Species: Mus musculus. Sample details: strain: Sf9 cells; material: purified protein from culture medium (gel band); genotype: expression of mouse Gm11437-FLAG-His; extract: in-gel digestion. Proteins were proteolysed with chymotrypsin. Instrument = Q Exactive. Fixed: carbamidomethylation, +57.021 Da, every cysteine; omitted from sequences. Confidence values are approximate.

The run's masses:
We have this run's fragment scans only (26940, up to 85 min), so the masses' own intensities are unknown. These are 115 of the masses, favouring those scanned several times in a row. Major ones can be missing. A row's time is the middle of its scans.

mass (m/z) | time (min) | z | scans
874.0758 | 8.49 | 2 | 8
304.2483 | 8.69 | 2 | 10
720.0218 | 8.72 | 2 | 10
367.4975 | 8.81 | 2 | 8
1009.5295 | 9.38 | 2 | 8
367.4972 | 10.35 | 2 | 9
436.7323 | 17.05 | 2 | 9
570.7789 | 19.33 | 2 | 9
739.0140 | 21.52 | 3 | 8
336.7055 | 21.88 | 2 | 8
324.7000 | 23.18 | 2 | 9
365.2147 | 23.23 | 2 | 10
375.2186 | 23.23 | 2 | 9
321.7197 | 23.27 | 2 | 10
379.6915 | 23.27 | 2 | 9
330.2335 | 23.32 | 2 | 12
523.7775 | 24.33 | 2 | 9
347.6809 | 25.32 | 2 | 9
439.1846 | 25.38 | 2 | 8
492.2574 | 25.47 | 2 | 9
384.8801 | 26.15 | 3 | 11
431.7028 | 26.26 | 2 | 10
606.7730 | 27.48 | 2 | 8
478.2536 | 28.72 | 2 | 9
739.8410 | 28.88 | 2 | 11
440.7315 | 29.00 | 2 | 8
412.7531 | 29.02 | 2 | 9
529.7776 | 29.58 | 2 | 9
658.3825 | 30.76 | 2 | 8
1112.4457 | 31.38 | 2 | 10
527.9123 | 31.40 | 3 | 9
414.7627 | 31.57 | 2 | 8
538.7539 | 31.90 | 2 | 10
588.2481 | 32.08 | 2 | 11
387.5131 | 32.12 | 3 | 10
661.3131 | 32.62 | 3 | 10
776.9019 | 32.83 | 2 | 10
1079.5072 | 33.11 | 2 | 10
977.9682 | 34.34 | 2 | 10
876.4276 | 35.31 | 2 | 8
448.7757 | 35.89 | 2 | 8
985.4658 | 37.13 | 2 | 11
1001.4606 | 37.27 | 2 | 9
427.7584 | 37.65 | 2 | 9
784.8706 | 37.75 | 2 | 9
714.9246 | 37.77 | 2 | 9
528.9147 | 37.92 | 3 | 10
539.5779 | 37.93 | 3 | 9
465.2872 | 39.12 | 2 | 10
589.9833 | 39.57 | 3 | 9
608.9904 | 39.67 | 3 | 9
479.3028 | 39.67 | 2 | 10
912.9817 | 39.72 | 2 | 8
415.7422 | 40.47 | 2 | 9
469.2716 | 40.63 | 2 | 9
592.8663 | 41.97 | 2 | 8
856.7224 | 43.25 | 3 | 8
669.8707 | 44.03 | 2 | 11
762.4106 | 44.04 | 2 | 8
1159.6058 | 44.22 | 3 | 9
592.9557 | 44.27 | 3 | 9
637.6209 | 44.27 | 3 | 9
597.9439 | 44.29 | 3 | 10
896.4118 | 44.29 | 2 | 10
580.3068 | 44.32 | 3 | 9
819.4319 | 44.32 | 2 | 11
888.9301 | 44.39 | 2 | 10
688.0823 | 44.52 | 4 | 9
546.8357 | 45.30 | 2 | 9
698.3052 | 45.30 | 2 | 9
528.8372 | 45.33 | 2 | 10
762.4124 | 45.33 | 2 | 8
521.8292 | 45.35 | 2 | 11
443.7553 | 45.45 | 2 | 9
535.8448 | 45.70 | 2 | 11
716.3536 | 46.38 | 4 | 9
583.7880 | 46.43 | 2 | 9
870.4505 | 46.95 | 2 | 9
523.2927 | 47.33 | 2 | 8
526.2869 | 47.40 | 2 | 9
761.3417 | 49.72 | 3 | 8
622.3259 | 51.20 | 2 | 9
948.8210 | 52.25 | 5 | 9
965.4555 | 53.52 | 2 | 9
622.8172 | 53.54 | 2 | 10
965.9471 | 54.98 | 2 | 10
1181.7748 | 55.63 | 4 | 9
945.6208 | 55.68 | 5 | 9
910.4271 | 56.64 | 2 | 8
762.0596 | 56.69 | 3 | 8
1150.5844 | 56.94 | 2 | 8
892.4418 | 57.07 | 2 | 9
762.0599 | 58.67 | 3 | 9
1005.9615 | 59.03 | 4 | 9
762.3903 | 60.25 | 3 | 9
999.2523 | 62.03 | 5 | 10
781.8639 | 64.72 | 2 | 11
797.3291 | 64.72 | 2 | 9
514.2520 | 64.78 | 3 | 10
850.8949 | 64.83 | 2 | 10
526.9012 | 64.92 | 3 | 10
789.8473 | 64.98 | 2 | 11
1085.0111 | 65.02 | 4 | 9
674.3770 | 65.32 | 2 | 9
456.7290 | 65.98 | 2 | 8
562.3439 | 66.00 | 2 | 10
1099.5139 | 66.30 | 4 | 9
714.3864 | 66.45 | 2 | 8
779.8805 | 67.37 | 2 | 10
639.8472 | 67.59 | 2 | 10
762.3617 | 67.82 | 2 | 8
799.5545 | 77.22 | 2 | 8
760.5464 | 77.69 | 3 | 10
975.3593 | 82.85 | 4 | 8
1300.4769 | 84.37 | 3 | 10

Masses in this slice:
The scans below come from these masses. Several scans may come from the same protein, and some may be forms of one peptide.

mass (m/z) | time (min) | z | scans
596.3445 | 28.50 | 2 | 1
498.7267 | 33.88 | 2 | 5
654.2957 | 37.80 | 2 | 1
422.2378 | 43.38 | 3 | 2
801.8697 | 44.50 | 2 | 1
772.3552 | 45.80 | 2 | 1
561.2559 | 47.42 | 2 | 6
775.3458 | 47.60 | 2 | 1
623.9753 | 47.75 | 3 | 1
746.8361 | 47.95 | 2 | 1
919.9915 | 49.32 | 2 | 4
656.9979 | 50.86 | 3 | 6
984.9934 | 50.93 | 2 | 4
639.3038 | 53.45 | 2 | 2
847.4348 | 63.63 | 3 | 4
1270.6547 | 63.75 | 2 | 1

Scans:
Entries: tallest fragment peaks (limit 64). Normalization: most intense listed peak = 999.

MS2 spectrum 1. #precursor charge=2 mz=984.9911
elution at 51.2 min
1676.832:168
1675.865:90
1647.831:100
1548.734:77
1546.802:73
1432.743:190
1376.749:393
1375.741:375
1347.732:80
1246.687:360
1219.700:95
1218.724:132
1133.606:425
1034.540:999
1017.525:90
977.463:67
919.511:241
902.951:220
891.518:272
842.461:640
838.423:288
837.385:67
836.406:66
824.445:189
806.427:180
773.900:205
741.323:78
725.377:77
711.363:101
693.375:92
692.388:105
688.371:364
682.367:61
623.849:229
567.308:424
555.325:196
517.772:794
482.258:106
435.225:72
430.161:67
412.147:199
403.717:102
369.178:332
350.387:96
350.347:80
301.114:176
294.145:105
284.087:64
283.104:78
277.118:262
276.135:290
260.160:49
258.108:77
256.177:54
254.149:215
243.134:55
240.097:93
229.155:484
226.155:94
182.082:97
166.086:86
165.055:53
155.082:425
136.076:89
Ranked matches:
* VRLGEHNIDVLEGNEQF, probability 0.99
Marked peaks: 166.086 is y1 | 294.145 is y2 | 256.177 is b2 | 555.325 is b5 | 692.388 is b6 | 806.427 is b7 | 919.511 is b8 | 1034.540 is b9 | 517.772 is b9^2 | 1133.606 is b10 | 567.308 is b10^2 | 1246.687 is b11 | 623.849 is b11^2 | 1375.741 is b12 | 688.371 is b12^2 | 1432.743 is b13 | 1546.802 is b14 | 773.900 is b14^2 | 838.423 is b15^2 | 276.135 is y2-H2O | 277.118 is y2-NH3 | 891.518 is a8 | 1347.732 is a12 | 240.097 is internal-EQ-H2O | 243.134 is internal-LE | 258.108 is internal-EQ | 283.104 is internal-EGN-H2O | 301.114 is internal-EGN | 1376.749 is b12+i

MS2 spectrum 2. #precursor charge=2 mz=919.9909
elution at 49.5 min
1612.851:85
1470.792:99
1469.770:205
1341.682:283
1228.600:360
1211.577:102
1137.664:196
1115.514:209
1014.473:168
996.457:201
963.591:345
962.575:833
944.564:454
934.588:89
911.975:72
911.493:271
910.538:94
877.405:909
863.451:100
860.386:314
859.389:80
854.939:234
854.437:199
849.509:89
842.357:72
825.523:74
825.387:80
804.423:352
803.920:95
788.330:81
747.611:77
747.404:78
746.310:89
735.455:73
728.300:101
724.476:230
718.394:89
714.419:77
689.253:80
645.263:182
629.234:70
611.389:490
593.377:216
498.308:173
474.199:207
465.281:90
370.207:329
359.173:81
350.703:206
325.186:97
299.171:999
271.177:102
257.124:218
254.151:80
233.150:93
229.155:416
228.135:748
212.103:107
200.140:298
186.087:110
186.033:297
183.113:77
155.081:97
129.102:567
Ranked matches:
* INAAKIITHPNFN[Deamidated]GNTL, probability 0.90
* INAAKIITHPN[Deamidated]FNGNTL, probability 0.05
Marked peaks (best match): 233.150 is y2 | 877.405 is y8 | 1014.473 is y9 | 1115.514 is y10 | 1228.600 is y11 | 1341.682 is y12 | 1469.770 is y13 | 863.451 is y16^2 | 228.135 is b2 | 299.171 is b3 | 370.207 is b4 | 498.308 is b5 | 611.389 is b6 | 724.476 is b7 | 825.523 is b8 | 962.575 is b9 | 718.394 is b13^2 | 803.920 is b15^2 | 854.437 is b16^2 | 859.389 is y8-H2O | 860.386 is y8-NH3 | 996.457 is y9-H2O | 1211.577 is y11-NH3 | 854.939 is y16-NH3^2 | 593.377 is b6-H2O | 944.564 is b9-H2O | 200.140 is a2 | 271.177 is a3 | 934.588 is a9 | 911.493 is precursor-NH3^2 | 186.087 is internal-NA | 212.103 is internal-PN | 257.124 is internal-NAA | 359.173 is internal-PNF | 465.281 is internal-IITH | 474.199 is internal-PNFN[Deamidated] | 645.263 is internal-PNFN[Deamidated]GN

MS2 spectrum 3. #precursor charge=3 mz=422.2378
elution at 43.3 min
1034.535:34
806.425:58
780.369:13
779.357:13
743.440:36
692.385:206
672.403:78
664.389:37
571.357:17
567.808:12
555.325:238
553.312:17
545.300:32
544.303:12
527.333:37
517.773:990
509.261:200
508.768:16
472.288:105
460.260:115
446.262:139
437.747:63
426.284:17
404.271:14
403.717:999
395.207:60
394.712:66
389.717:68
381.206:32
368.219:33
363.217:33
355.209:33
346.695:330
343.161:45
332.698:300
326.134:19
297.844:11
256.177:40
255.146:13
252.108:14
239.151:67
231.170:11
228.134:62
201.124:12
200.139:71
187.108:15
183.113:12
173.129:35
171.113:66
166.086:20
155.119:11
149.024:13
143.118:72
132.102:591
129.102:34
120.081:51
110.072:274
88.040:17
Against scan 1, this peptide measures about 704.28 Da lighter. The peaks in common include scan 1's b2, b5, b6, b7, b9 and b9^2.
Ranked matches:
* VRLGEHNIDVL, probability 0.99
Marked peaks: 132.102 is y1 | 231.170 is y2 | 256.177 is b2 | 426.284 is b4 | 555.325 is b5 | 692.385 is b6 | 346.695 is b6^2 | 806.425 is b7 | 403.717 is b7^2 | 460.260 is b8^2 | 1034.535 is b9 | 517.773 is b9^2 | 239.151 is b2-NH3 | 120.081 is b2-NH3^2 | 394.712 is b7-H2O^2 | 395.207 is b7-NH3^2 | 508.768 is b9-H2O^2 | 509.261 is b9-NH3^2 | 527.333 is a5 | 664.389 is a6 | 143.118 is internal-LG-CO | 171.113 is internal-LG | 200.139 is internal-NI-CO | 228.134 is internal-NI | 252.108 is internal-HN | 343.161 is internal-NID | 88.040 is imm(D) | 110.072 is imm(H)

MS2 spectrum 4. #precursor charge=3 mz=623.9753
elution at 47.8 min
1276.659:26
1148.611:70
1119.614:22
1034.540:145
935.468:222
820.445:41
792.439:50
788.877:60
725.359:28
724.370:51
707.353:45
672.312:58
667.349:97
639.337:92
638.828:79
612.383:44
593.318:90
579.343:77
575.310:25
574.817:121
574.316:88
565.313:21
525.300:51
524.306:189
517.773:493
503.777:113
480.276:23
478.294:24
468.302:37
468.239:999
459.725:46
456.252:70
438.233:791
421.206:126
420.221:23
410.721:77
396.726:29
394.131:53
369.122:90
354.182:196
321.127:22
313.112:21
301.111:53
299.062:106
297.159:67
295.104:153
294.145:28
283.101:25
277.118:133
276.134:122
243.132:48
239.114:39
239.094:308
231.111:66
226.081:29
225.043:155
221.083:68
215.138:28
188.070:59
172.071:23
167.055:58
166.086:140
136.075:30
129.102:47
Compared with scan 1, the neutral mass is about 99.06 Da lighter. Shared peaks include that scan's y1 and y2. Shifted by that mass: that scan's b5 to 456.252 (b4 here), b6 to 593.318 (b5 here), b7 to 707.353 (b6 here), b8 to 820.445 (b7 here), b9 to 935.468 (b8 here).
Ranked matches:
* RLGEHNIDVLEGNEQF, probability 0.99
Marked peaks: 166.086 is y1 | 294.145 is y2 | 456.252 is b4 | 593.318 is b5 | 297.159 is b5^2 | 707.353 is b6 | 354.182 is b6^2 | 820.445 is b7 | 410.721 is b7^2 | 935.468 is b8 | 468.239 is b8^2 | 1034.540 is b9 | 517.773 is b9^2 | 574.316 is b10^2 | 1276.659 is b11 | 638.828 is b11^2 | 667.349 is b12^2 | 724.370 is b13^2 | 788.877 is b14^2 | 276.134 is y2-H2O | 277.118 is y2-NH3 | 575.310 is b5-H2O | 459.725 is b8-NH3^2 | 565.313 is b10-H2O^2 | 172.071 is internal-GN | 215.138 is internal-LE-CO | 243.132 is internal-LE | 574.817 is b10^2+i

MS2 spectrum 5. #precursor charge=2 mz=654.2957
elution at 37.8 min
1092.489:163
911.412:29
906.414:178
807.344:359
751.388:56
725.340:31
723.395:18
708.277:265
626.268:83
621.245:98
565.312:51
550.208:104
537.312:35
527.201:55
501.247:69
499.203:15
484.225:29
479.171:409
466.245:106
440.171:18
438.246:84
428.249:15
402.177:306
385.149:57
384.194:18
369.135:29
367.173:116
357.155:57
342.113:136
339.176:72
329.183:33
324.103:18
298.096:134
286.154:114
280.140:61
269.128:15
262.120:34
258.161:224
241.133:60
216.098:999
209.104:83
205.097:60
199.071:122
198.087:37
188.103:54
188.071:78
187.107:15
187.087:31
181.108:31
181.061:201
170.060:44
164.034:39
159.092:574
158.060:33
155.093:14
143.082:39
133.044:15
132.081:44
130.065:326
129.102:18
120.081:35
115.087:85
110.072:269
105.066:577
Ranked matches:
* SQWVVSAAHCY, probability 0.99
Marked peaks: 342.113 is y2 | 479.171 is y3 | 550.208 is y4 | 621.245 is y5 | 708.277 is y6 | 807.344 is y7 | 906.414 is y8 | 1092.489 is y9 | 216.098 is b2 | 402.177 is b3 | 501.247 is b4 | 324.103 is y2-H2O | 198.087 is b2-H2O | 199.071 is b2-NH3 | 385.149 is b3-NH3 | 188.103 is a2 | 115.087 is internal-AA-CO | 143.082 is internal-AA | 181.108 is internal-AH-CO | 187.107 is internal-VS | 209.104 is internal-AH | 258.161 is internal-WV-CO | 280.140 is internal-AAH | 286.154 is internal-WV | 298.096 is internal-HC | 329.183 is internal-VSAA | 367.173 is internal-SAAH | 369.135 is internal-AHC | 440.171 is internal-AAHC | 110.072 is imm(H) | 133.044 is imm(C(cam)) | 159.092 is imm(W)

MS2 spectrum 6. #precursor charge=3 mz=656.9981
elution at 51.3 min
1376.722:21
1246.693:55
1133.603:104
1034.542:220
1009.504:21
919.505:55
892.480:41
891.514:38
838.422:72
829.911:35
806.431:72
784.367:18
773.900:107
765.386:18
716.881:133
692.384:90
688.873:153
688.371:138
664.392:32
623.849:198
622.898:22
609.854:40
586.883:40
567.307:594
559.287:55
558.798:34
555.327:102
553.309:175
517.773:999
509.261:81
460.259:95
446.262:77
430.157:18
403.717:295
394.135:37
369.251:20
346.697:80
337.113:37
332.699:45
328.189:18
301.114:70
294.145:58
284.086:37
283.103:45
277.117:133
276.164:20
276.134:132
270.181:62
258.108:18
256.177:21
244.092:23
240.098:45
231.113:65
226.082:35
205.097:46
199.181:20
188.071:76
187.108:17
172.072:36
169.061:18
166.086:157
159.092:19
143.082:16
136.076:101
Same neutral mass as scan 1, in a different charge state and at about the same time. The peaks in common include that scan's b10^2, b11, b11^2, b12^2, b14^2, b15^2, y1 and y2.
Ranked matches:
* VRLGEHNIDVLEGNEQF, probability 0.99
Marked peaks: 166.086 is y1 | 294.145 is y2 | 256.177 is b2 | 555.327 is b5 | 692.384 is b6 | 346.697 is b6^2 | 806.431 is b7 | 403.717 is b7^2 | 919.505 is b8 | 460.259 is b8^2 | 1034.542 is b9 | 517.773 is b9^2 | 1133.603 is b10 | 567.307 is b10^2 | 1246.693 is b11 | 623.849 is b11^2 | 688.371 is b12^2 | 716.881 is b13^2 | 773.900 is b14^2 | 838.422 is b15^2 | 276.134 is y2-H2O | 277.117 is y2-NH3 | 509.261 is b9-NH3^2 | 558.798 is b10-NH3^2 | 765.386 is b14-NH3^2 | 829.911 is b15-NH3^2 | 664.392 is a6 | 891.514 is a8 | 172.072 is internal-GN | 226.082 is internal-NE-H2O | 240.098 is internal-EQ-H2O | 244.092 is internal-NE | 258.108 is internal-EQ | 283.103 is internal-EGN-H2O | 301.114 is internal-EGN | 328.189 is internal-IDV | 430.157 is internal-EGNE | 688.873 is b12^2+i

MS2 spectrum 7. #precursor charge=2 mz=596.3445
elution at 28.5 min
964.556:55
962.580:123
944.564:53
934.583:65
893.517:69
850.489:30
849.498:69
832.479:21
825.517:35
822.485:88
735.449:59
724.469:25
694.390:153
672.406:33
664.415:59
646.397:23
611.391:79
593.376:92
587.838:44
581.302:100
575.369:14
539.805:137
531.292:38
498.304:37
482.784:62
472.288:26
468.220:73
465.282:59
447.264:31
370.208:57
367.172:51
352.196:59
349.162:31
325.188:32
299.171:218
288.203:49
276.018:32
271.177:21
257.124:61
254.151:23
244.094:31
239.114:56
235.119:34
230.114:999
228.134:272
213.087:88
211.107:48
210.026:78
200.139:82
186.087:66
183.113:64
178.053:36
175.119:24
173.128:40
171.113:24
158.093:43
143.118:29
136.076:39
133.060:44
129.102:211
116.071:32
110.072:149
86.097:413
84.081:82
Compared with scan 2, this peptide measures about 647.29 Da lighter. Shared peaks include scan 2's b2, b3, b4, b5, b6, b7, b8 and b9. Shifted by that mass: scan 2's y8 to 230.114 (y2 here), y9 to 367.172 (y3 here), y10 to 468.220 (y4 here), y11 to 581.302 (y5 here), y12 to 694.390 (y6 here).
Ranked matches:
* INAAKIITHPN, probability 0.99
Marked peaks: 133.060 is y1 | 230.114 is y2 | 367.172 is y3 | 468.220 is y4 | 581.302 is y5 | 694.390 is y6 | 822.485 is y7 | 893.517 is y8 | 447.264 is y8^2 | 964.556 is y9 | 482.784 is y9^2 | 539.805 is y10^2 | 228.134 is b2 | 299.171 is b3 | 370.208 is b4 | 498.304 is b5 | 611.391 is b6 | 724.469 is b7 | 825.517 is b8 | 962.580 is b9 | 213.087 is y2-NH3 | 349.162 is y3-H2O | 531.292 is y10-NH3^2 | 211.107 is b2-NH3 | 352.196 is b4-H2O | 593.376 is b6-H2O | 944.564 is b9-H2O | 200.139 is a2 | 271.177 is a3 | 934.583 is a9 | 587.838 is precursor-NH3^2 | 158.093 is internal-NA-CO | 186.087 is internal-NA | 235.119 is internal-HP | 239.114 is internal-TH | 257.124 is internal-NAA | 465.282 is internal-IITH | 84.081 is imm(K-NH3) | 86.097 is imm(L/I) | 110.072 is imm(H)

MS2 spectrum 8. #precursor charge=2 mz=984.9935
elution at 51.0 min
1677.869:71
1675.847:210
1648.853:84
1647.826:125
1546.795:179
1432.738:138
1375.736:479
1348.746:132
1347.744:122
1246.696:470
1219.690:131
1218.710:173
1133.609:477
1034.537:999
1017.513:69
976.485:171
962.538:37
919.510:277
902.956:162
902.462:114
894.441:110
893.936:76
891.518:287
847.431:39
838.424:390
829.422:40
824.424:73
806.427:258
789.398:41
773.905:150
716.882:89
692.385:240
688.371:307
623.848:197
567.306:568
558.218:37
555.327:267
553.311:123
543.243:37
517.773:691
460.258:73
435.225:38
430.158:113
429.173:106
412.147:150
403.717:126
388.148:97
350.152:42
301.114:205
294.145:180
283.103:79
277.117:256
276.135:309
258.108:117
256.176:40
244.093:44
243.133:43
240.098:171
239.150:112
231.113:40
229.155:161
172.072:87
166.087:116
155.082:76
Same neutral mass as scan 6, in a different charge state and at about the same time. Recurring here: scan 6's b11, b11^2, b12^2, b13^2, b14^2, b15^2, y1 and y2.
Ranked matches:
* VRLGEHNIDVLEGNEQF, probability 0.99
Marked peaks: 166.087 is y1 | 294.145 is y2 | 256.176 is b2 | 555.327 is b5 | 692.385 is b6 | 806.427 is b7 | 919.510 is b8 | 460.258 is b8^2 | 1034.537 is b9 | 517.773 is b9^2 | 1133.609 is b10 | 567.306 is b10^2 | 1246.696 is b11 | 623.848 is b11^2 | 1375.736 is b12 | 688.371 is b12^2 | 716.882 is b13^2 | 1546.795 is b14 | 773.905 is b14^2 | 1675.847 is b15 | 838.424 is b15^2 | 902.462 is b16^2 | 276.135 is y2-H2O | 277.117 is y2-NH3 | 239.150 is b2-NH3 | 789.398 is b7-NH3 | 1017.513 is b9-NH3 | 829.422 is b15-H2O^2 | 893.936 is b16-NH3^2 | 891.518 is a8 | 1347.744 is a12 | 976.485 is precursor-NH3^2 | 172.072 is internal-GN | 240.098 is internal-EQ-H2O | 243.133 is internal-LE | 244.093 is internal-NE | 258.108 is internal-EQ | 283.103 is internal-EGN-H2O | 301.114 is internal-EGN | 429.173 is internal-GNEQ | 430.158 is internal-EGNE | 894.441 is b16-NH3^2+i | 902.956 is b16^2+i | 1348.746 is a12+i

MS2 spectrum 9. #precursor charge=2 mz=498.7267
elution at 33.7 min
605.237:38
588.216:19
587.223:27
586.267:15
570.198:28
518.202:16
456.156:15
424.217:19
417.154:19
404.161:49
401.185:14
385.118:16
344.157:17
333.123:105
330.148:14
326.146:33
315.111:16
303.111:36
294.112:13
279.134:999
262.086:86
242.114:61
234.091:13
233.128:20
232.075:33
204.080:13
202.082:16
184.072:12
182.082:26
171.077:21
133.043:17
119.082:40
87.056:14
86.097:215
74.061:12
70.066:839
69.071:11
Ranked matches:
* TCAANSIPY, probability 0.99
Marked peaks: 182.082 is y1 | 279.134 is y2 | 262.086 is b2 | 333.123 is b3 | 404.161 is b4 | 518.202 is b5 | 605.237 is b6 | 315.111 is b3-H2O | 587.223 is b6-H2O | 588.216 is b6-NH3 | 74.061 is a1 | 234.091 is a2 | 184.072 is internal-NS-H2O | 202.082 is internal-NS | 204.080 is internal-CA-CO | 232.075 is internal-CA | 303.111 is internal-CAA | 344.157 is internal-AANS | 417.154 is internal-CAAN | 70.066 is imm(P) | 86.097 is imm(L/I) | 87.056 is imm(N) | 133.043 is imm(C(cam))

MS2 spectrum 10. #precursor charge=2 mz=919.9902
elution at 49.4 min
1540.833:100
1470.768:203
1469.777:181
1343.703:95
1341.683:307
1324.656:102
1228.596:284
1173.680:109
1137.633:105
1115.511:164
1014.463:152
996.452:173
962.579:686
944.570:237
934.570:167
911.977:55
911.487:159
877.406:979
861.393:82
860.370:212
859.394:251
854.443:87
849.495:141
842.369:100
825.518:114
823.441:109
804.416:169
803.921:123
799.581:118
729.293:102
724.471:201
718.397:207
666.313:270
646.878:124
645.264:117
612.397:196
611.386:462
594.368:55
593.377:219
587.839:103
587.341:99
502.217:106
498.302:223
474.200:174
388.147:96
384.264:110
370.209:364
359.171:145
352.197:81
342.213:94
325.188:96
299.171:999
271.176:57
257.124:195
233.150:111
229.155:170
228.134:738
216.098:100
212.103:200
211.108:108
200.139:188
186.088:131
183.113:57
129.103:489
Same precursor as scan 2 and at about the same time. Recurring here: that scan's b16^2, y2, y8, y9, y10, y11, y12 and y13.
Ranked matches:
* INAAKIITHPNFN[Deamidated]GNTL, probability 0.95
Marked peaks: 233.150 is y2 | 666.313 is y6 | 877.406 is y8 | 1014.463 is y9 | 1115.511 is y10 | 1228.596 is y11 | 1341.683 is y12 | 1469.777 is y13 | 228.134 is b2 | 299.171 is b3 | 370.209 is b4 | 498.302 is b5 | 611.386 is b6 | 724.471 is b7 | 825.518 is b8 | 962.579 is b9 | 1173.680 is b11 | 587.341 is b11^2 | 803.921 is b15^2 | 854.443 is b16^2 | 502.217 is y5-NH3 | 859.394 is y8-H2O | 996.452 is y9-H2O | 1324.656 is y12-NH3 | 211.108 is b2-NH3 | 352.197 is b4-H2O | 593.377 is b6-H2O | 944.570 is b9-H2O | 200.139 is a2 | 271.176 is a3 | 342.213 is a4 | 911.487 is precursor-NH3^2 | 186.088 is internal-NA | 212.103 is internal-PN | 216.098 is internal-NT | 257.124 is internal-NAA | 359.171 is internal-PNF | 384.264 is internal-AAKI | 388.147 is internal-N[Deamidated]GNT | 474.200 is internal-PNFN[Deamidated] | 645.264 is internal-PNFN[Deamidated]GN | 587.839 is b11^2+i | 804.416 is b15^2+i | 1470.768 is y13+i

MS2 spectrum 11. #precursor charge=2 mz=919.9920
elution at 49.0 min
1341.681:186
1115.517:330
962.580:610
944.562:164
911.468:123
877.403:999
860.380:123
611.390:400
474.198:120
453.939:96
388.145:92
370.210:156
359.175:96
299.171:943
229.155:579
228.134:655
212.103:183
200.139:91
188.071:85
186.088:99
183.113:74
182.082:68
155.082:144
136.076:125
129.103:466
The same precursor as scan 2. Recurring here: scan 2's b2, b3, b4, b6, b9, y8, y10 and y12.
Ranked matches:
* INAAKIITHPNFN[Deamidated]GNTL, probability 0.75
* INAAKIITHPNFNGN[Deamidated]TL, probability 0.05
* INAAKIITHPN[Deamidated]FNGNTL, probability 0.05
Marked peaks (best match): 877.403 is y8 | 1115.517 is y10 | 1341.681 is y12 | 228.134 is b2 | 299.171 is b3 | 370.210 is b4 | 611.390 is b6 | 962.580 is b9 | 860.380 is y8-NH3 | 944.562 is b9-H2O | 200.139 is a2 | 911.468 is precursor-NH3^2 | 186.088 is internal-NA | 212.103 is internal-PN | 359.175 is internal-PNF | 388.145 is internal-N[Deamidated]GNT | 474.198 is internal-PNFN[Deamidated]

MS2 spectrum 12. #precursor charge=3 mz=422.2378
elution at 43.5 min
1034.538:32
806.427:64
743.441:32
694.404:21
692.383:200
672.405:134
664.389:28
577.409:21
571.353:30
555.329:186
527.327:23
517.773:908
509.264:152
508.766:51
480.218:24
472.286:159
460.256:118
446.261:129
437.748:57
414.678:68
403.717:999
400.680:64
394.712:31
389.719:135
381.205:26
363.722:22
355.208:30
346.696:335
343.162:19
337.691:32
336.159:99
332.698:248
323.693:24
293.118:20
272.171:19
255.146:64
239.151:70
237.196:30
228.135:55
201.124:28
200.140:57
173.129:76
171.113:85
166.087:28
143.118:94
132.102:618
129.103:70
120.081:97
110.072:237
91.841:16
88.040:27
The same precursor as scan 3 and at about the same time. Recurring here: that scan's b6, b6^2, b7, b7^2, b8^2, b9, b9^2 and y1.
Ranked matches:
* VRLGEHNIDVL, probability 0.99
Marked peaks: 132.102 is y1 | 555.329 is b5 | 692.383 is b6 | 346.696 is b6^2 | 806.427 is b7 | 403.717 is b7^2 | 460.256 is b8^2 | 1034.538 is b9 | 517.773 is b9^2 | 239.151 is b2-NH3 | 120.081 is b2-NH3^2 | 337.691 is b6-H2O^2 | 394.712 is b7-H2O^2 | 508.766 is b9-H2O^2 | 509.264 is b9-NH3^2 | 527.327 is a5 | 664.389 is a6 | 143.118 is internal-LG-CO | 171.113 is internal-LG | 200.140 is internal-NI-CO | 228.135 is internal-NI | 343.162 is internal-NID | 480.218 is internal-HNID | 88.040 is imm(D) | 110.072 is imm(H)

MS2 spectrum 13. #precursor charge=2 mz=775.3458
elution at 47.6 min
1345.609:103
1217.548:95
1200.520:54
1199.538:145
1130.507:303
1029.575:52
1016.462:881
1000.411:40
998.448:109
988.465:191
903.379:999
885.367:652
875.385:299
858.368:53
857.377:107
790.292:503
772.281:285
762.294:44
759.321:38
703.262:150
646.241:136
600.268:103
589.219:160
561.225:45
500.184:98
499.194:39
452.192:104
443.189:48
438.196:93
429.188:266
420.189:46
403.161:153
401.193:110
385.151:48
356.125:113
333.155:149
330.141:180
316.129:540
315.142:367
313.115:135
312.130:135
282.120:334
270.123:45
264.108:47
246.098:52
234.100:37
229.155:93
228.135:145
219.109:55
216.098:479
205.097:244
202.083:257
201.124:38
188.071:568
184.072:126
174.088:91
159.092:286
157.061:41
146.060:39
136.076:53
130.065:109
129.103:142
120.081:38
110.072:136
Ranked matches:
* GSHFCGGSLINSQW, probability 0.99
Marked peaks: 205.097 is y1 | 333.155 is y2 | 420.189 is y3 | 282.120 is b3 | 429.188 is b4 | 589.219 is b5 | 646.241 is b6 | 703.262 is b7 | 790.292 is b8 | 903.379 is b9 | 452.192 is b9^2 | 1016.462 is b10 | 1130.507 is b11 | 1217.548 is b12 | 1345.609 is b13 | 316.129 is y2-NH3 | 403.161 is y3-NH3 | 264.108 is b3-H2O | 772.281 is b8-H2O | 885.367 is b9-H2O | 443.189 is b9-H2O^2 | 998.448 is b10-H2O | 1200.520 is b12-NH3 | 600.268 is b12-H2O^2 | 401.193 is a4 | 561.225 is a5 | 762.294 is a8 | 875.385 is a9 | 988.465 is a10 | 174.088 is internal-NS-CO | 184.072 is internal-NS-H2O | 201.124 is internal-SL | 202.083 is internal-NS | 216.098 is internal-SQ | 228.135 is internal-IN | 312.130 is internal-NSQ-H2O | 330.141 is internal-NSQ | 110.072 is imm(H) | 120.081 is imm(F) | 159.092 is imm(W)

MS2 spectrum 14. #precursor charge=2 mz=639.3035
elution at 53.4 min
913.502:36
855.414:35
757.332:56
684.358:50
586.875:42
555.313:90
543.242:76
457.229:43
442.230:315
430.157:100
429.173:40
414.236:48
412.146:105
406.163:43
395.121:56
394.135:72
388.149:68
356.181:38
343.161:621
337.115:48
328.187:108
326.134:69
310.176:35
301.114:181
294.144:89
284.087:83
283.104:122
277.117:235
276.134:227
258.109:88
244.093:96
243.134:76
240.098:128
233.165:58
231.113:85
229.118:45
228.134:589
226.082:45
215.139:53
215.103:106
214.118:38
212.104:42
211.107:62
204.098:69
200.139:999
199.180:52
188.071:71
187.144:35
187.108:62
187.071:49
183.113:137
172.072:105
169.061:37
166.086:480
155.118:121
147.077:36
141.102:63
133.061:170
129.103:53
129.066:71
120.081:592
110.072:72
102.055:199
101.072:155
Compared with scan 4, the neutral mass is about 592.31 Da lighter. Recurring here: that scan's y1 and y2. Moved by the same mass: scan 4's b7 to 228.134 (b2 here), b8 to 343.161 (b3 here), b9 to 442.230 (b4 here), b11 to 684.358 (b6 here).
Ranked matches:
* NIDVLEGNEQF, probability 0.99
Marked peaks: 166.086 is y1 | 294.144 is y2 | 228.134 is b2 | 343.161 is b3 | 442.230 is b4 | 555.313 is b5 | 684.358 is b6 | 855.414 is b8 | 276.134 is y2-H2O | 277.117 is y2-NH3 | 406.163 is y3-NH3 | 211.107 is b2-NH3 | 326.134 is b3-NH3 | 200.139 is a2 | 414.236 is a4 | 169.061 is internal-EG-H2O | 172.072 is internal-GN | 187.071 is internal-EG | 187.108 is internal-DV-CO | 215.103 is internal-DV | 215.139 is internal-LE-CO | 226.082 is internal-NE-H2O | 229.118 is internal-ID | 240.098 is internal-EQ-H2O | 243.134 is internal-LE | 244.093 is internal-NE | 258.109 is internal-EQ | 283.104 is internal-EGN-H2O | 301.114 is internal-EGN | 328.187 is internal-IDV | 429.173 is internal-GNEQ | 430.157 is internal-EGNE | 457.229 is internal-DVLE | 101.072 is imm(Q) | 102.055 is imm(E) | 120.081 is imm(F)

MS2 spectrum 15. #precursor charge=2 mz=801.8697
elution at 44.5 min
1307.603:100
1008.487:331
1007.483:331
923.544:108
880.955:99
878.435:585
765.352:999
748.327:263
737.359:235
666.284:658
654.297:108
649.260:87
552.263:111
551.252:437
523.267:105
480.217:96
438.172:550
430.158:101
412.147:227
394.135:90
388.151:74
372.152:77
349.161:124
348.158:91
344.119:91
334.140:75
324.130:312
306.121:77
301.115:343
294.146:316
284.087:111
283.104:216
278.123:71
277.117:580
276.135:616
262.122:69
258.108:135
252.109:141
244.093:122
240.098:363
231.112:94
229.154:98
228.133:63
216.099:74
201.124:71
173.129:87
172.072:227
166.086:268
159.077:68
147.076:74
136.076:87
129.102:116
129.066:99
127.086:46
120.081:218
Ranked matches:
* GEHNIDVLEGNEQF picked at isotope +2, probability 0.99
Marked peaks: 166.086 is y1 | 294.146 is y2 | 324.130 is b3 | 438.172 is b4 | 551.252 is b5 | 666.284 is b6 | 765.352 is b7 | 878.435 is b8 | 1007.483 is b9 | 654.297 is b12^2 | 276.135 is y2-H2O | 277.117 is y2-NH3 | 306.121 is b3-H2O | 649.260 is b6-NH3 | 748.327 is b7-NH3 | 159.077 is a2 | 737.359 is a7 | 172.072 is internal-GN | 216.099 is internal-NE-CO | 228.133 is internal-NI | 240.098 is internal-EQ-H2O | 244.093 is internal-NE | 252.109 is internal-HN | 258.108 is internal-EQ | 283.104 is internal-EGN-H2O | 301.115 is internal-EGN | 372.152 is internal-NEQ | 430.158 is internal-EGNE | 480.217 is internal-HNID | 120.081 is imm(F) | 1008.487 is b9+i

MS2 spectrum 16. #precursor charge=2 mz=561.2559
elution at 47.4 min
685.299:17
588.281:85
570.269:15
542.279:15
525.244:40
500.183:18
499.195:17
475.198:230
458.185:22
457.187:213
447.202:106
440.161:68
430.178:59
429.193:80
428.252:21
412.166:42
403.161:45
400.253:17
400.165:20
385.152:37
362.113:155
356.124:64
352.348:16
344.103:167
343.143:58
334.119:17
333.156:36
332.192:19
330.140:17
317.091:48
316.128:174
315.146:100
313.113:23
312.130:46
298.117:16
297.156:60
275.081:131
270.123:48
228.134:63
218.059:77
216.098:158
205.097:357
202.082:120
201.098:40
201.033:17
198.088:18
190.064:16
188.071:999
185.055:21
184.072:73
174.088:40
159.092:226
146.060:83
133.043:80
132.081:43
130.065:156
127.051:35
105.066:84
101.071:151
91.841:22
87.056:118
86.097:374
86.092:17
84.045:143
Against scan 13, the neutral mass is about 428.18 Da lighter. Recurring here: scan 13's y1 and y2. Moved by the same mass: that scan's b6 to 218.059 (b2 here), b7 to 275.081 (b3 here), b8 to 362.113 (b4 here), b9 to 475.198 (b5 here), b10 to 588.281 (b6 here).
Ranked matches:
* CGGSLINSQW, probability 0.99
Marked peaks: 205.097 is y1 | 333.156 is y2 | 218.059 is b2 | 275.081 is b3 | 362.113 is b4 | 475.198 is b5 | 588.281 is b6 | 315.146 is y2-H2O | 316.128 is y2-NH3 | 403.161 is y3-NH3 | 344.103 is b4-H2O | 457.187 is b5-H2O | 570.269 is b6-H2O | 685.299 is b7-NH3 | 133.043 is a1 | 190.064 is a2 | 334.119 is a4 | 447.202 is a5 | 174.088 is internal-NS-CO | 184.072 is internal-NS-H2O | 198.088 is internal-SQ-H2O | 202.082 is internal-NS | 216.098 is internal-SQ | 228.134 is internal-IN | 312.130 is internal-NSQ-H2O | 330.140 is internal-NSQ | 428.252 is internal-SLIN | 84.045 is imm(Q-NH3) | 86.097 is imm(L/I) | 87.056 is imm(N) | 101.071 is imm(Q) | 159.092 is imm(W)

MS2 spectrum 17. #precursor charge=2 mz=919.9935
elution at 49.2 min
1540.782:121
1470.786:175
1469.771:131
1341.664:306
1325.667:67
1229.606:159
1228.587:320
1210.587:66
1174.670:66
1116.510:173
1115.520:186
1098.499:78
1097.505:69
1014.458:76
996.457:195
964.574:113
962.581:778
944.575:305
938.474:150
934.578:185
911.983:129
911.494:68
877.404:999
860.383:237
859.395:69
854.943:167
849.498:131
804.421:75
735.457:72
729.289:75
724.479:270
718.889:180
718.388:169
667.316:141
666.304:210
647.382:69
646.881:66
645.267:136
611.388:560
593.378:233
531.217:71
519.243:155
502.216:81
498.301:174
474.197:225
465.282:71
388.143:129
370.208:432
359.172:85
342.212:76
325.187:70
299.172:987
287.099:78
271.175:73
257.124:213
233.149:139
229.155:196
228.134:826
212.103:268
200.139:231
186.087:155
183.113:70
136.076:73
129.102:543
Same precursor as scan 2 and at about the same time. The peaks in common include scan 2's b13^2, y2, y8, y9, y10, y11, y12 and y13.
Ranked matches:
* INAAKIITHPNFN[Deamidated]GNTL, probability 0.95
Marked peaks: 233.149 is y2 | 519.243 is y5 | 666.304 is y6 | 877.404 is y8 | 1014.458 is y9 | 1115.520 is y10 | 1228.587 is y11 | 1341.664 is y12 | 1469.771 is y13 | 1540.782 is y14 | 228.134 is b2 | 299.172 is b3 | 370.208 is b4 | 498.301 is b5 | 611.388 is b6 | 724.479 is b7 | 962.581 is b9 | 718.388 is b13^2 | 502.216 is y5-NH3 | 859.395 is y8-H2O | 860.383 is y8-NH3 | 996.457 is y9-H2O | 1097.505 is y10-H2O | 1098.499 is y10-NH3 | 1210.587 is y11-H2O | 854.943 is y16-NH3^2 | 593.378 is b6-H2O | 944.575 is b9-H2O | 200.139 is a2 | 271.175 is a3 | 342.212 is a4 | 934.578 is a9 | 911.494 is precursor-NH3^2 | 186.087 is internal-NA | 212.103 is internal-PN | 257.124 is internal-NAA | 287.099 is internal-N[Deamidated]GN | 359.172 is internal-PNF | 388.143 is internal-N[Deamidated]GNT | 465.282 is internal-IITH | 474.197 is internal-PNFN[Deamidated] | 531.217 is internal-PNFN[Deamidated]G | 718.889 is b13^2+i | 1470.786 is y13+i

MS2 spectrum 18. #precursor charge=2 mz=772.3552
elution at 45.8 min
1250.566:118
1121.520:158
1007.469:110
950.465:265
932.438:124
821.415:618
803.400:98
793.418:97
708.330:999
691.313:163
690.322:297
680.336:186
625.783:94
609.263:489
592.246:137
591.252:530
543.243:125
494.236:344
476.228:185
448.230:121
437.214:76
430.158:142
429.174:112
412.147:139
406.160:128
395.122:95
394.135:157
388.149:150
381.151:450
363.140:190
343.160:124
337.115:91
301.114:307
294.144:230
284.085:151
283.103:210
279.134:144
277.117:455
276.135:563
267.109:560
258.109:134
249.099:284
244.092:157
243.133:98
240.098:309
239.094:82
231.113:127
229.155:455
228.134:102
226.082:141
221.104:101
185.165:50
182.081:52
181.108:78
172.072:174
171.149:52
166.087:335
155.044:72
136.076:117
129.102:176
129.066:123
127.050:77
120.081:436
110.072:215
Compared with scan 14, the neutral mass is about 266.10 Da heavier. The peaks in common include that scan's y1 and y2. Moved by the same mass: that scan's b2 to 494.236 (b4 here), b3 to 609.263 (b5 here), b4 to 708.330 (b6 here), b5 to 821.415 (b7 here), b6 to 950.465 (b8 here).
Ranked matches:
* EHNIDVLEGNEQF, probability 0.99
Marked peaks: 166.087 is y1 | 294.144 is y2 | 267.109 is b2 | 381.151 is b3 | 494.236 is b4 | 609.263 is b5 | 708.330 is b6 | 821.415 is b7 | 950.465 is b8 | 1007.469 is b9 | 1121.520 is b10 | 1250.566 is b11 | 625.783 is b11^2 | 276.135 is y2-H2O | 277.117 is y2-NH3 | 406.160 is y3-NH3 | 249.099 is b2-H2O | 363.140 is b3-H2O | 476.228 is b4-H2O | 591.252 is b5-H2O | 690.322 is b6-H2O | 803.400 is b7-H2O | 932.438 is b8-H2O | 680.336 is a6 | 793.418 is a7 | 172.072 is internal-GN | 226.082 is internal-NE-H2O | 228.134 is internal-NI | 240.098 is internal-EQ-H2O | 243.133 is internal-LE | 244.092 is internal-NE | 258.109 is internal-EQ | 283.103 is internal-EGN-H2O | 301.114 is internal-EGN | 343.160 is internal-NID | 429.174 is internal-GNEQ | 430.158 is internal-EGNE | 110.072 is imm(H) | 120.081 is imm(F)

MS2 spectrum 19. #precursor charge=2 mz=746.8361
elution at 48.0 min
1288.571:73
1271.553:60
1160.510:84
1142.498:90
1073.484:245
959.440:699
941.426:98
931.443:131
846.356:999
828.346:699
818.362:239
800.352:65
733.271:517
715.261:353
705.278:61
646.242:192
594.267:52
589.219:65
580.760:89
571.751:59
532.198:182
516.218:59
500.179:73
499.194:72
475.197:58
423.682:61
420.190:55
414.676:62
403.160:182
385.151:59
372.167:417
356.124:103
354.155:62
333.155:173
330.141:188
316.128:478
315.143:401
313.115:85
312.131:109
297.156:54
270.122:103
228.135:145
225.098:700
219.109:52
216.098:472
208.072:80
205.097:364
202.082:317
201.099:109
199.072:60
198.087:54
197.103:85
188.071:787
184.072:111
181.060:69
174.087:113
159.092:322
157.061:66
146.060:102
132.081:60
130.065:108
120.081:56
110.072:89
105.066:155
Relative to scan 13, this peptide measures about 57.02 Da lighter. Recurring here: that scan's y1, y2 and y3. Moved by the same mass: scan 13's b3 to 225.098 (b2 here), b4 to 372.167 (b3 here), b5 to 532.198 (b4 here), b6 to 589.219 (b5 here), b7 to 646.242 (b6 here).
Ranked matches:
* SHFCGGSLINSQW, probability 0.99
Marked peaks: 205.097 is y1 | 333.155 is y2 | 420.190 is y3 | 225.098 is b2 | 372.167 is b3 | 532.198 is b4 | 589.219 is b5 | 646.242 is b6 | 733.271 is b7 | 846.356 is b8 | 423.682 is b8^2 | 959.440 is b9 | 1073.484 is b10 | 1160.510 is b11 | 580.760 is b11^2 | 1288.571 is b12 | 315.143 is y2-H2O | 316.128 is y2-NH3 | 403.160 is y3-NH3 | 516.218 is y4-H2O | 354.155 is b3-H2O | 715.261 is b7-H2O | 828.346 is b8-H2O | 414.676 is b8-H2O^2 | 941.426 is b9-H2O | 1142.498 is b11-H2O | 571.751 is b11-H2O^2 | 1271.553 is b12-NH3 | 197.103 is a2 | 705.278 is a7 | 818.362 is a8 | 931.443 is a9 | 174.087 is internal-NS-CO | 184.072 is internal-NS-H2O | 198.087 is internal-SQ-H2O | 202.082 is internal-NS | 216.098 is internal-SQ | 228.135 is internal-IN | 312.131 is internal-NSQ-H2O | 330.141 is internal-NSQ | 110.072 is imm(H) | 120.081 is imm(F) | 159.092 is imm(W)

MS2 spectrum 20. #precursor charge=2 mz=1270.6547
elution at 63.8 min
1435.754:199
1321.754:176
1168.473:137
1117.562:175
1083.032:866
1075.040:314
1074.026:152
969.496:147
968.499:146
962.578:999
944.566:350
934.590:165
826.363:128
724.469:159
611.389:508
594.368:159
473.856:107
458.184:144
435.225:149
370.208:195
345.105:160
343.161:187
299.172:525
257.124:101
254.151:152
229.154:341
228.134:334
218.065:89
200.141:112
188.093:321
Against scan 17, the neutral mass is about 701.32 Da heavier. Recurring here: that scan's b2, b3, b4, b6, b7 and b9.
Ranked matches:
* INAAKIITHPNFN[Deamidated]GNTLDNDIML, probability 0.75
* INAAKIITHPN[Deamidated]FNGNTLDNDIML, probability 0.10
Marked peaks (best match): 228.134 is b2 | 299.172 is b3 | 370.208 is b4 | 611.389 is b6 | 724.469 is b7 | 962.578 is b9 | 1435.754 is b13 | 968.499 is b18^2 | 1083.032 is b20^2 | 594.368 is b6-NH3 | 944.566 is b9-H2O | 1074.026 is b20-H2O^2 | 200.141 is a2 | 257.124 is internal-NAA | 343.161 is internal-LDN | 345.105 is internal-DND

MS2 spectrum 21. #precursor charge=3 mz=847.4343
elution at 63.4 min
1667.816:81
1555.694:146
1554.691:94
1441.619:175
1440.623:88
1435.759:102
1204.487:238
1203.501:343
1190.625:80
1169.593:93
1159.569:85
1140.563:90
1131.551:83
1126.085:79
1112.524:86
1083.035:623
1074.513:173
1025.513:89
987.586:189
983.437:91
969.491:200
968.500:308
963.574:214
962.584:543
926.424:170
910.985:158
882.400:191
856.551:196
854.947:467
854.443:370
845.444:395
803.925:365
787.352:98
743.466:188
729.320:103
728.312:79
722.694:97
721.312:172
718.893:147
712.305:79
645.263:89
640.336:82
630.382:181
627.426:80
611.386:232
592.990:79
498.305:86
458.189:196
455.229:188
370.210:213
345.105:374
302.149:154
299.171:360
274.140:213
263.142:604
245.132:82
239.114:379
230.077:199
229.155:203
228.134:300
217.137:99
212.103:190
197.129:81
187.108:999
Compared with scan 17, the neutral mass is about 701.31 Da heavier. Shared peaks include that scan's b2, b3, b4, b5, b6 and b9.
Ranked matches:
* INAAKIITHPNFN[Deamidated]GNTLDNDIML, probability 0.85
* INAAKIITHPN[Deamidated]FNGNTLDNDIML, probability 0.10
Marked peaks (best match): 263.142 is y2 | 228.134 is b2 | 299.171 is b3 | 370.210 is b4 | 498.305 is b5 | 611.386 is b6 | 962.584 is b9 | 1435.759 is b13 | 803.925 is b15^2 | 854.443 is b16^2 | 910.985 is b17^2 | 968.500 is b18^2 | 1025.513 is b19^2 | 1083.035 is b20^2 | 245.132 is y2-H2O | 845.444 is b16-H2O^2 | 1074.513 is b20-NH3^2 | 345.105 is internal-DND | 458.189 is internal-LDND | 645.263 is internal-PNFN[Deamidated]GN | 854.947 is b16^2+i

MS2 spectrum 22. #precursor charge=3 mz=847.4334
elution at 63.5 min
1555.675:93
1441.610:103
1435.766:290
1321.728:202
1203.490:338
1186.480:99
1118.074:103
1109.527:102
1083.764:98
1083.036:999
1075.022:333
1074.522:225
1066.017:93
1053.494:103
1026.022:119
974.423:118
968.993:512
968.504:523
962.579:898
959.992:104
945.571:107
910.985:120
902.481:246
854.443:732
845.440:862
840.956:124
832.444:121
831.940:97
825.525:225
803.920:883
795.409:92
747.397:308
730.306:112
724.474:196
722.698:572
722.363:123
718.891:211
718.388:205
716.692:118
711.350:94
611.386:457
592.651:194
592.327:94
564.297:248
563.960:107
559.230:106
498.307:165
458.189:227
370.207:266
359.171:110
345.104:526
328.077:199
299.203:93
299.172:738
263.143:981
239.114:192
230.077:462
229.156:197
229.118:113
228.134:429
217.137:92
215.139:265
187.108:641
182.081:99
Same precursor as scan 21 and at about the same time. A modification may sit on another residue here, which would move the fragments between the two sites. Recurring here: scan 21's b9, b13, b15^2, b16^2, b17^2, b18^2, b20^2 and y2.
Ranked matches:
* INAAKIITHPN[Deamidated]FNGNTLDNDIML, probability 0.50
* INAAKIITHPNFN[Deamidated]GNTLDNDIML, probability 0.45
Marked peaks (best match): 263.143 is y2 | 228.134 is b2 | 299.172 is b3 | 370.207 is b4 | 498.307 is b5 | 611.386 is b6 | 724.474 is b7 | 825.525 is b8 | 962.579 is b9 | 1321.728 is b12 | 1435.766 is b13 | 718.388 is b13^2 | 803.920 is b15^2 | 854.443 is b16^2 | 910.985 is b17^2 | 968.504 is b18^2 | 1083.036 is b20^2 | 795.409 is b15-NH3^2 | 845.440 is b16-H2O^2 | 902.481 is b17-NH3^2 | 959.992 is b18-NH3^2 | 1074.522 is b20-NH3^2 | 215.139 is internal-IT | 229.118 is internal-LD | 230.077 is internal-DN | 239.114 is internal-TH | 345.104 is internal-DND | 458.189 is internal-LDND | 718.891 is b13^2+i | 1075.022 is b20-NH3^2+i

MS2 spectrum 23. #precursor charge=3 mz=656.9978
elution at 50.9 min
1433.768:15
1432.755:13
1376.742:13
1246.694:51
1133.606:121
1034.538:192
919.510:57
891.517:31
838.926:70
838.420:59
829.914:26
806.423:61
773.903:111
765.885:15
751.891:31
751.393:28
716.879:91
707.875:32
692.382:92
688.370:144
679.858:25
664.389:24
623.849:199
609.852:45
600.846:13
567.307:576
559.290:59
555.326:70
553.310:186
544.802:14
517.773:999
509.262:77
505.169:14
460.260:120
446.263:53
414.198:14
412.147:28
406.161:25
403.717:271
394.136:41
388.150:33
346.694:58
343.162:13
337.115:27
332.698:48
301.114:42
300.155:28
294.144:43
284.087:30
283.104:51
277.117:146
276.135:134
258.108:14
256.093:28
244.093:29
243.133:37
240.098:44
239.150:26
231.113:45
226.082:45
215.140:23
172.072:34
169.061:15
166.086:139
The same neutral mass as scan 8, in a different charge state and at about the same time. Shared peaks include that scan's b11, b11^2, b12^2, b13^2, b14^2, b15^2, y1 and y2.
Ranked matches:
* VRLGEHNIDVLEGNEQF, probability 0.99
Marked peaks: 166.086 is y1 | 294.144 is y2 | 555.326 is b5 | 692.382 is b6 | 346.694 is b6^2 | 806.423 is b7 | 403.717 is b7^2 | 919.510 is b8 | 460.260 is b8^2 | 1034.538 is b9 | 517.773 is b9^2 | 1133.606 is b10 | 567.307 is b10^2 | 1246.694 is b11 | 623.849 is b11^2 | 688.370 is b12^2 | 1432.755 is b13 | 716.879 is b13^2 | 773.903 is b14^2 | 838.420 is b15^2 | 276.135 is y2-H2O | 277.117 is y2-NH3 | 406.161 is y3-NH3 | 239.150 is b2-NH3 | 509.262 is b9-NH3^2 | 679.858 is b12-NH3^2 | 707.875 is b13-H2O^2 | 829.914 is b15-NH3^2 | 664.389 is a6 | 891.517 is a8 | 172.072 is internal-GN | 215.140 is internal-LE-CO | 226.082 is internal-NE-H2O | 240.098 is internal-EQ-H2O | 243.133 is internal-LE | 244.093 is internal-NE | 258.108 is internal-EQ | 283.104 is internal-EGN-H2O | 300.155 is internal-LGE | 301.114 is internal-EGN | 343.162 is internal-NID | 414.198 is internal-LEGN | 838.926 is b15^2+i | 1433.768 is b13+i

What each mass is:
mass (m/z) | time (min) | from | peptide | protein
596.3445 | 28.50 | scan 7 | INAAKIITHPN | Trypsin (P00761) of Sus scrofa, a contaminant
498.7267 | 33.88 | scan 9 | TCAANSIPY | Trypsin (P00761) of Sus scrofa, a contaminant
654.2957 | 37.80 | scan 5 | SQWVVSAAHCY | Trypsin (P00761) of Sus scrofa, a contaminant
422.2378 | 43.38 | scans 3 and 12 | VRLGEHNIDVL | Trypsin (P00761) of Sus scrofa, a contaminant
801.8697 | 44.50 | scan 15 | GEHNIDVLEGNEQF picked at isotope +2 | Trypsin (P00761) of Sus scrofa, a contaminant
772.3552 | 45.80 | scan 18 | EHNIDVLEGNEQF | Trypsin (P00761) of Sus scrofa, a contaminant
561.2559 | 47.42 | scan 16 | CGGSLINSQW | Trypsin (P00761) of Sus scrofa, a contaminant
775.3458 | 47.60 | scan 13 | GSHFCGGSLINSQW | Trypsin (P00761) of Sus scrofa, a contaminant
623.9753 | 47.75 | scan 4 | RLGEHNIDVLEGNEQF | Trypsin (P00761) of Sus scrofa, a contaminant
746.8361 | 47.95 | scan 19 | SHFCGGSLINSQW | Trypsin (P00761) of Sus scrofa, a contaminant
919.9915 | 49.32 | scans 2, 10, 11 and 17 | INAAKIITHPNFN[Deamidated]GNTL | Trypsin (P00761) of Sus scrofa, a contaminant
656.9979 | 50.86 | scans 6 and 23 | VRLGEHNIDVLEGNEQF | Trypsin (P00761) of Sus scrofa, a contaminant
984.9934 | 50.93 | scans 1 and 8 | VRLGEHNIDVLEGNEQF | Trypsin (P00761) of Sus scrofa, a contaminant
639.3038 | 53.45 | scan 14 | NIDVLEGNEQF | Trypsin (P00761) of Sus scrofa, a contaminant
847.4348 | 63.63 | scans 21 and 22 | INAAKIITHPNFN[Deamidated]GNTLDNDIML (site uncertain) | Trypsin (P00761) of Sus scrofa, a contaminant
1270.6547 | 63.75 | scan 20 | INAAKIITHPNFN[Deamidated]GNTLDNDIML (uncertain) | Trypsin (P00761) of Sus scrofa, a contaminant

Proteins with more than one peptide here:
- Scans 1, 2, 3, 4, 5, 6, 7, 8, 9, 10, 11, 12, 13, 14, 15, 16, 17, 18, 19, 20, 21, 22 and 23: 14 peptides of Trypsin (P00761, Sus scrofa), a common contaminant. These scans cover residues 14-22, 29-50 and 56-95 of its 231 residues.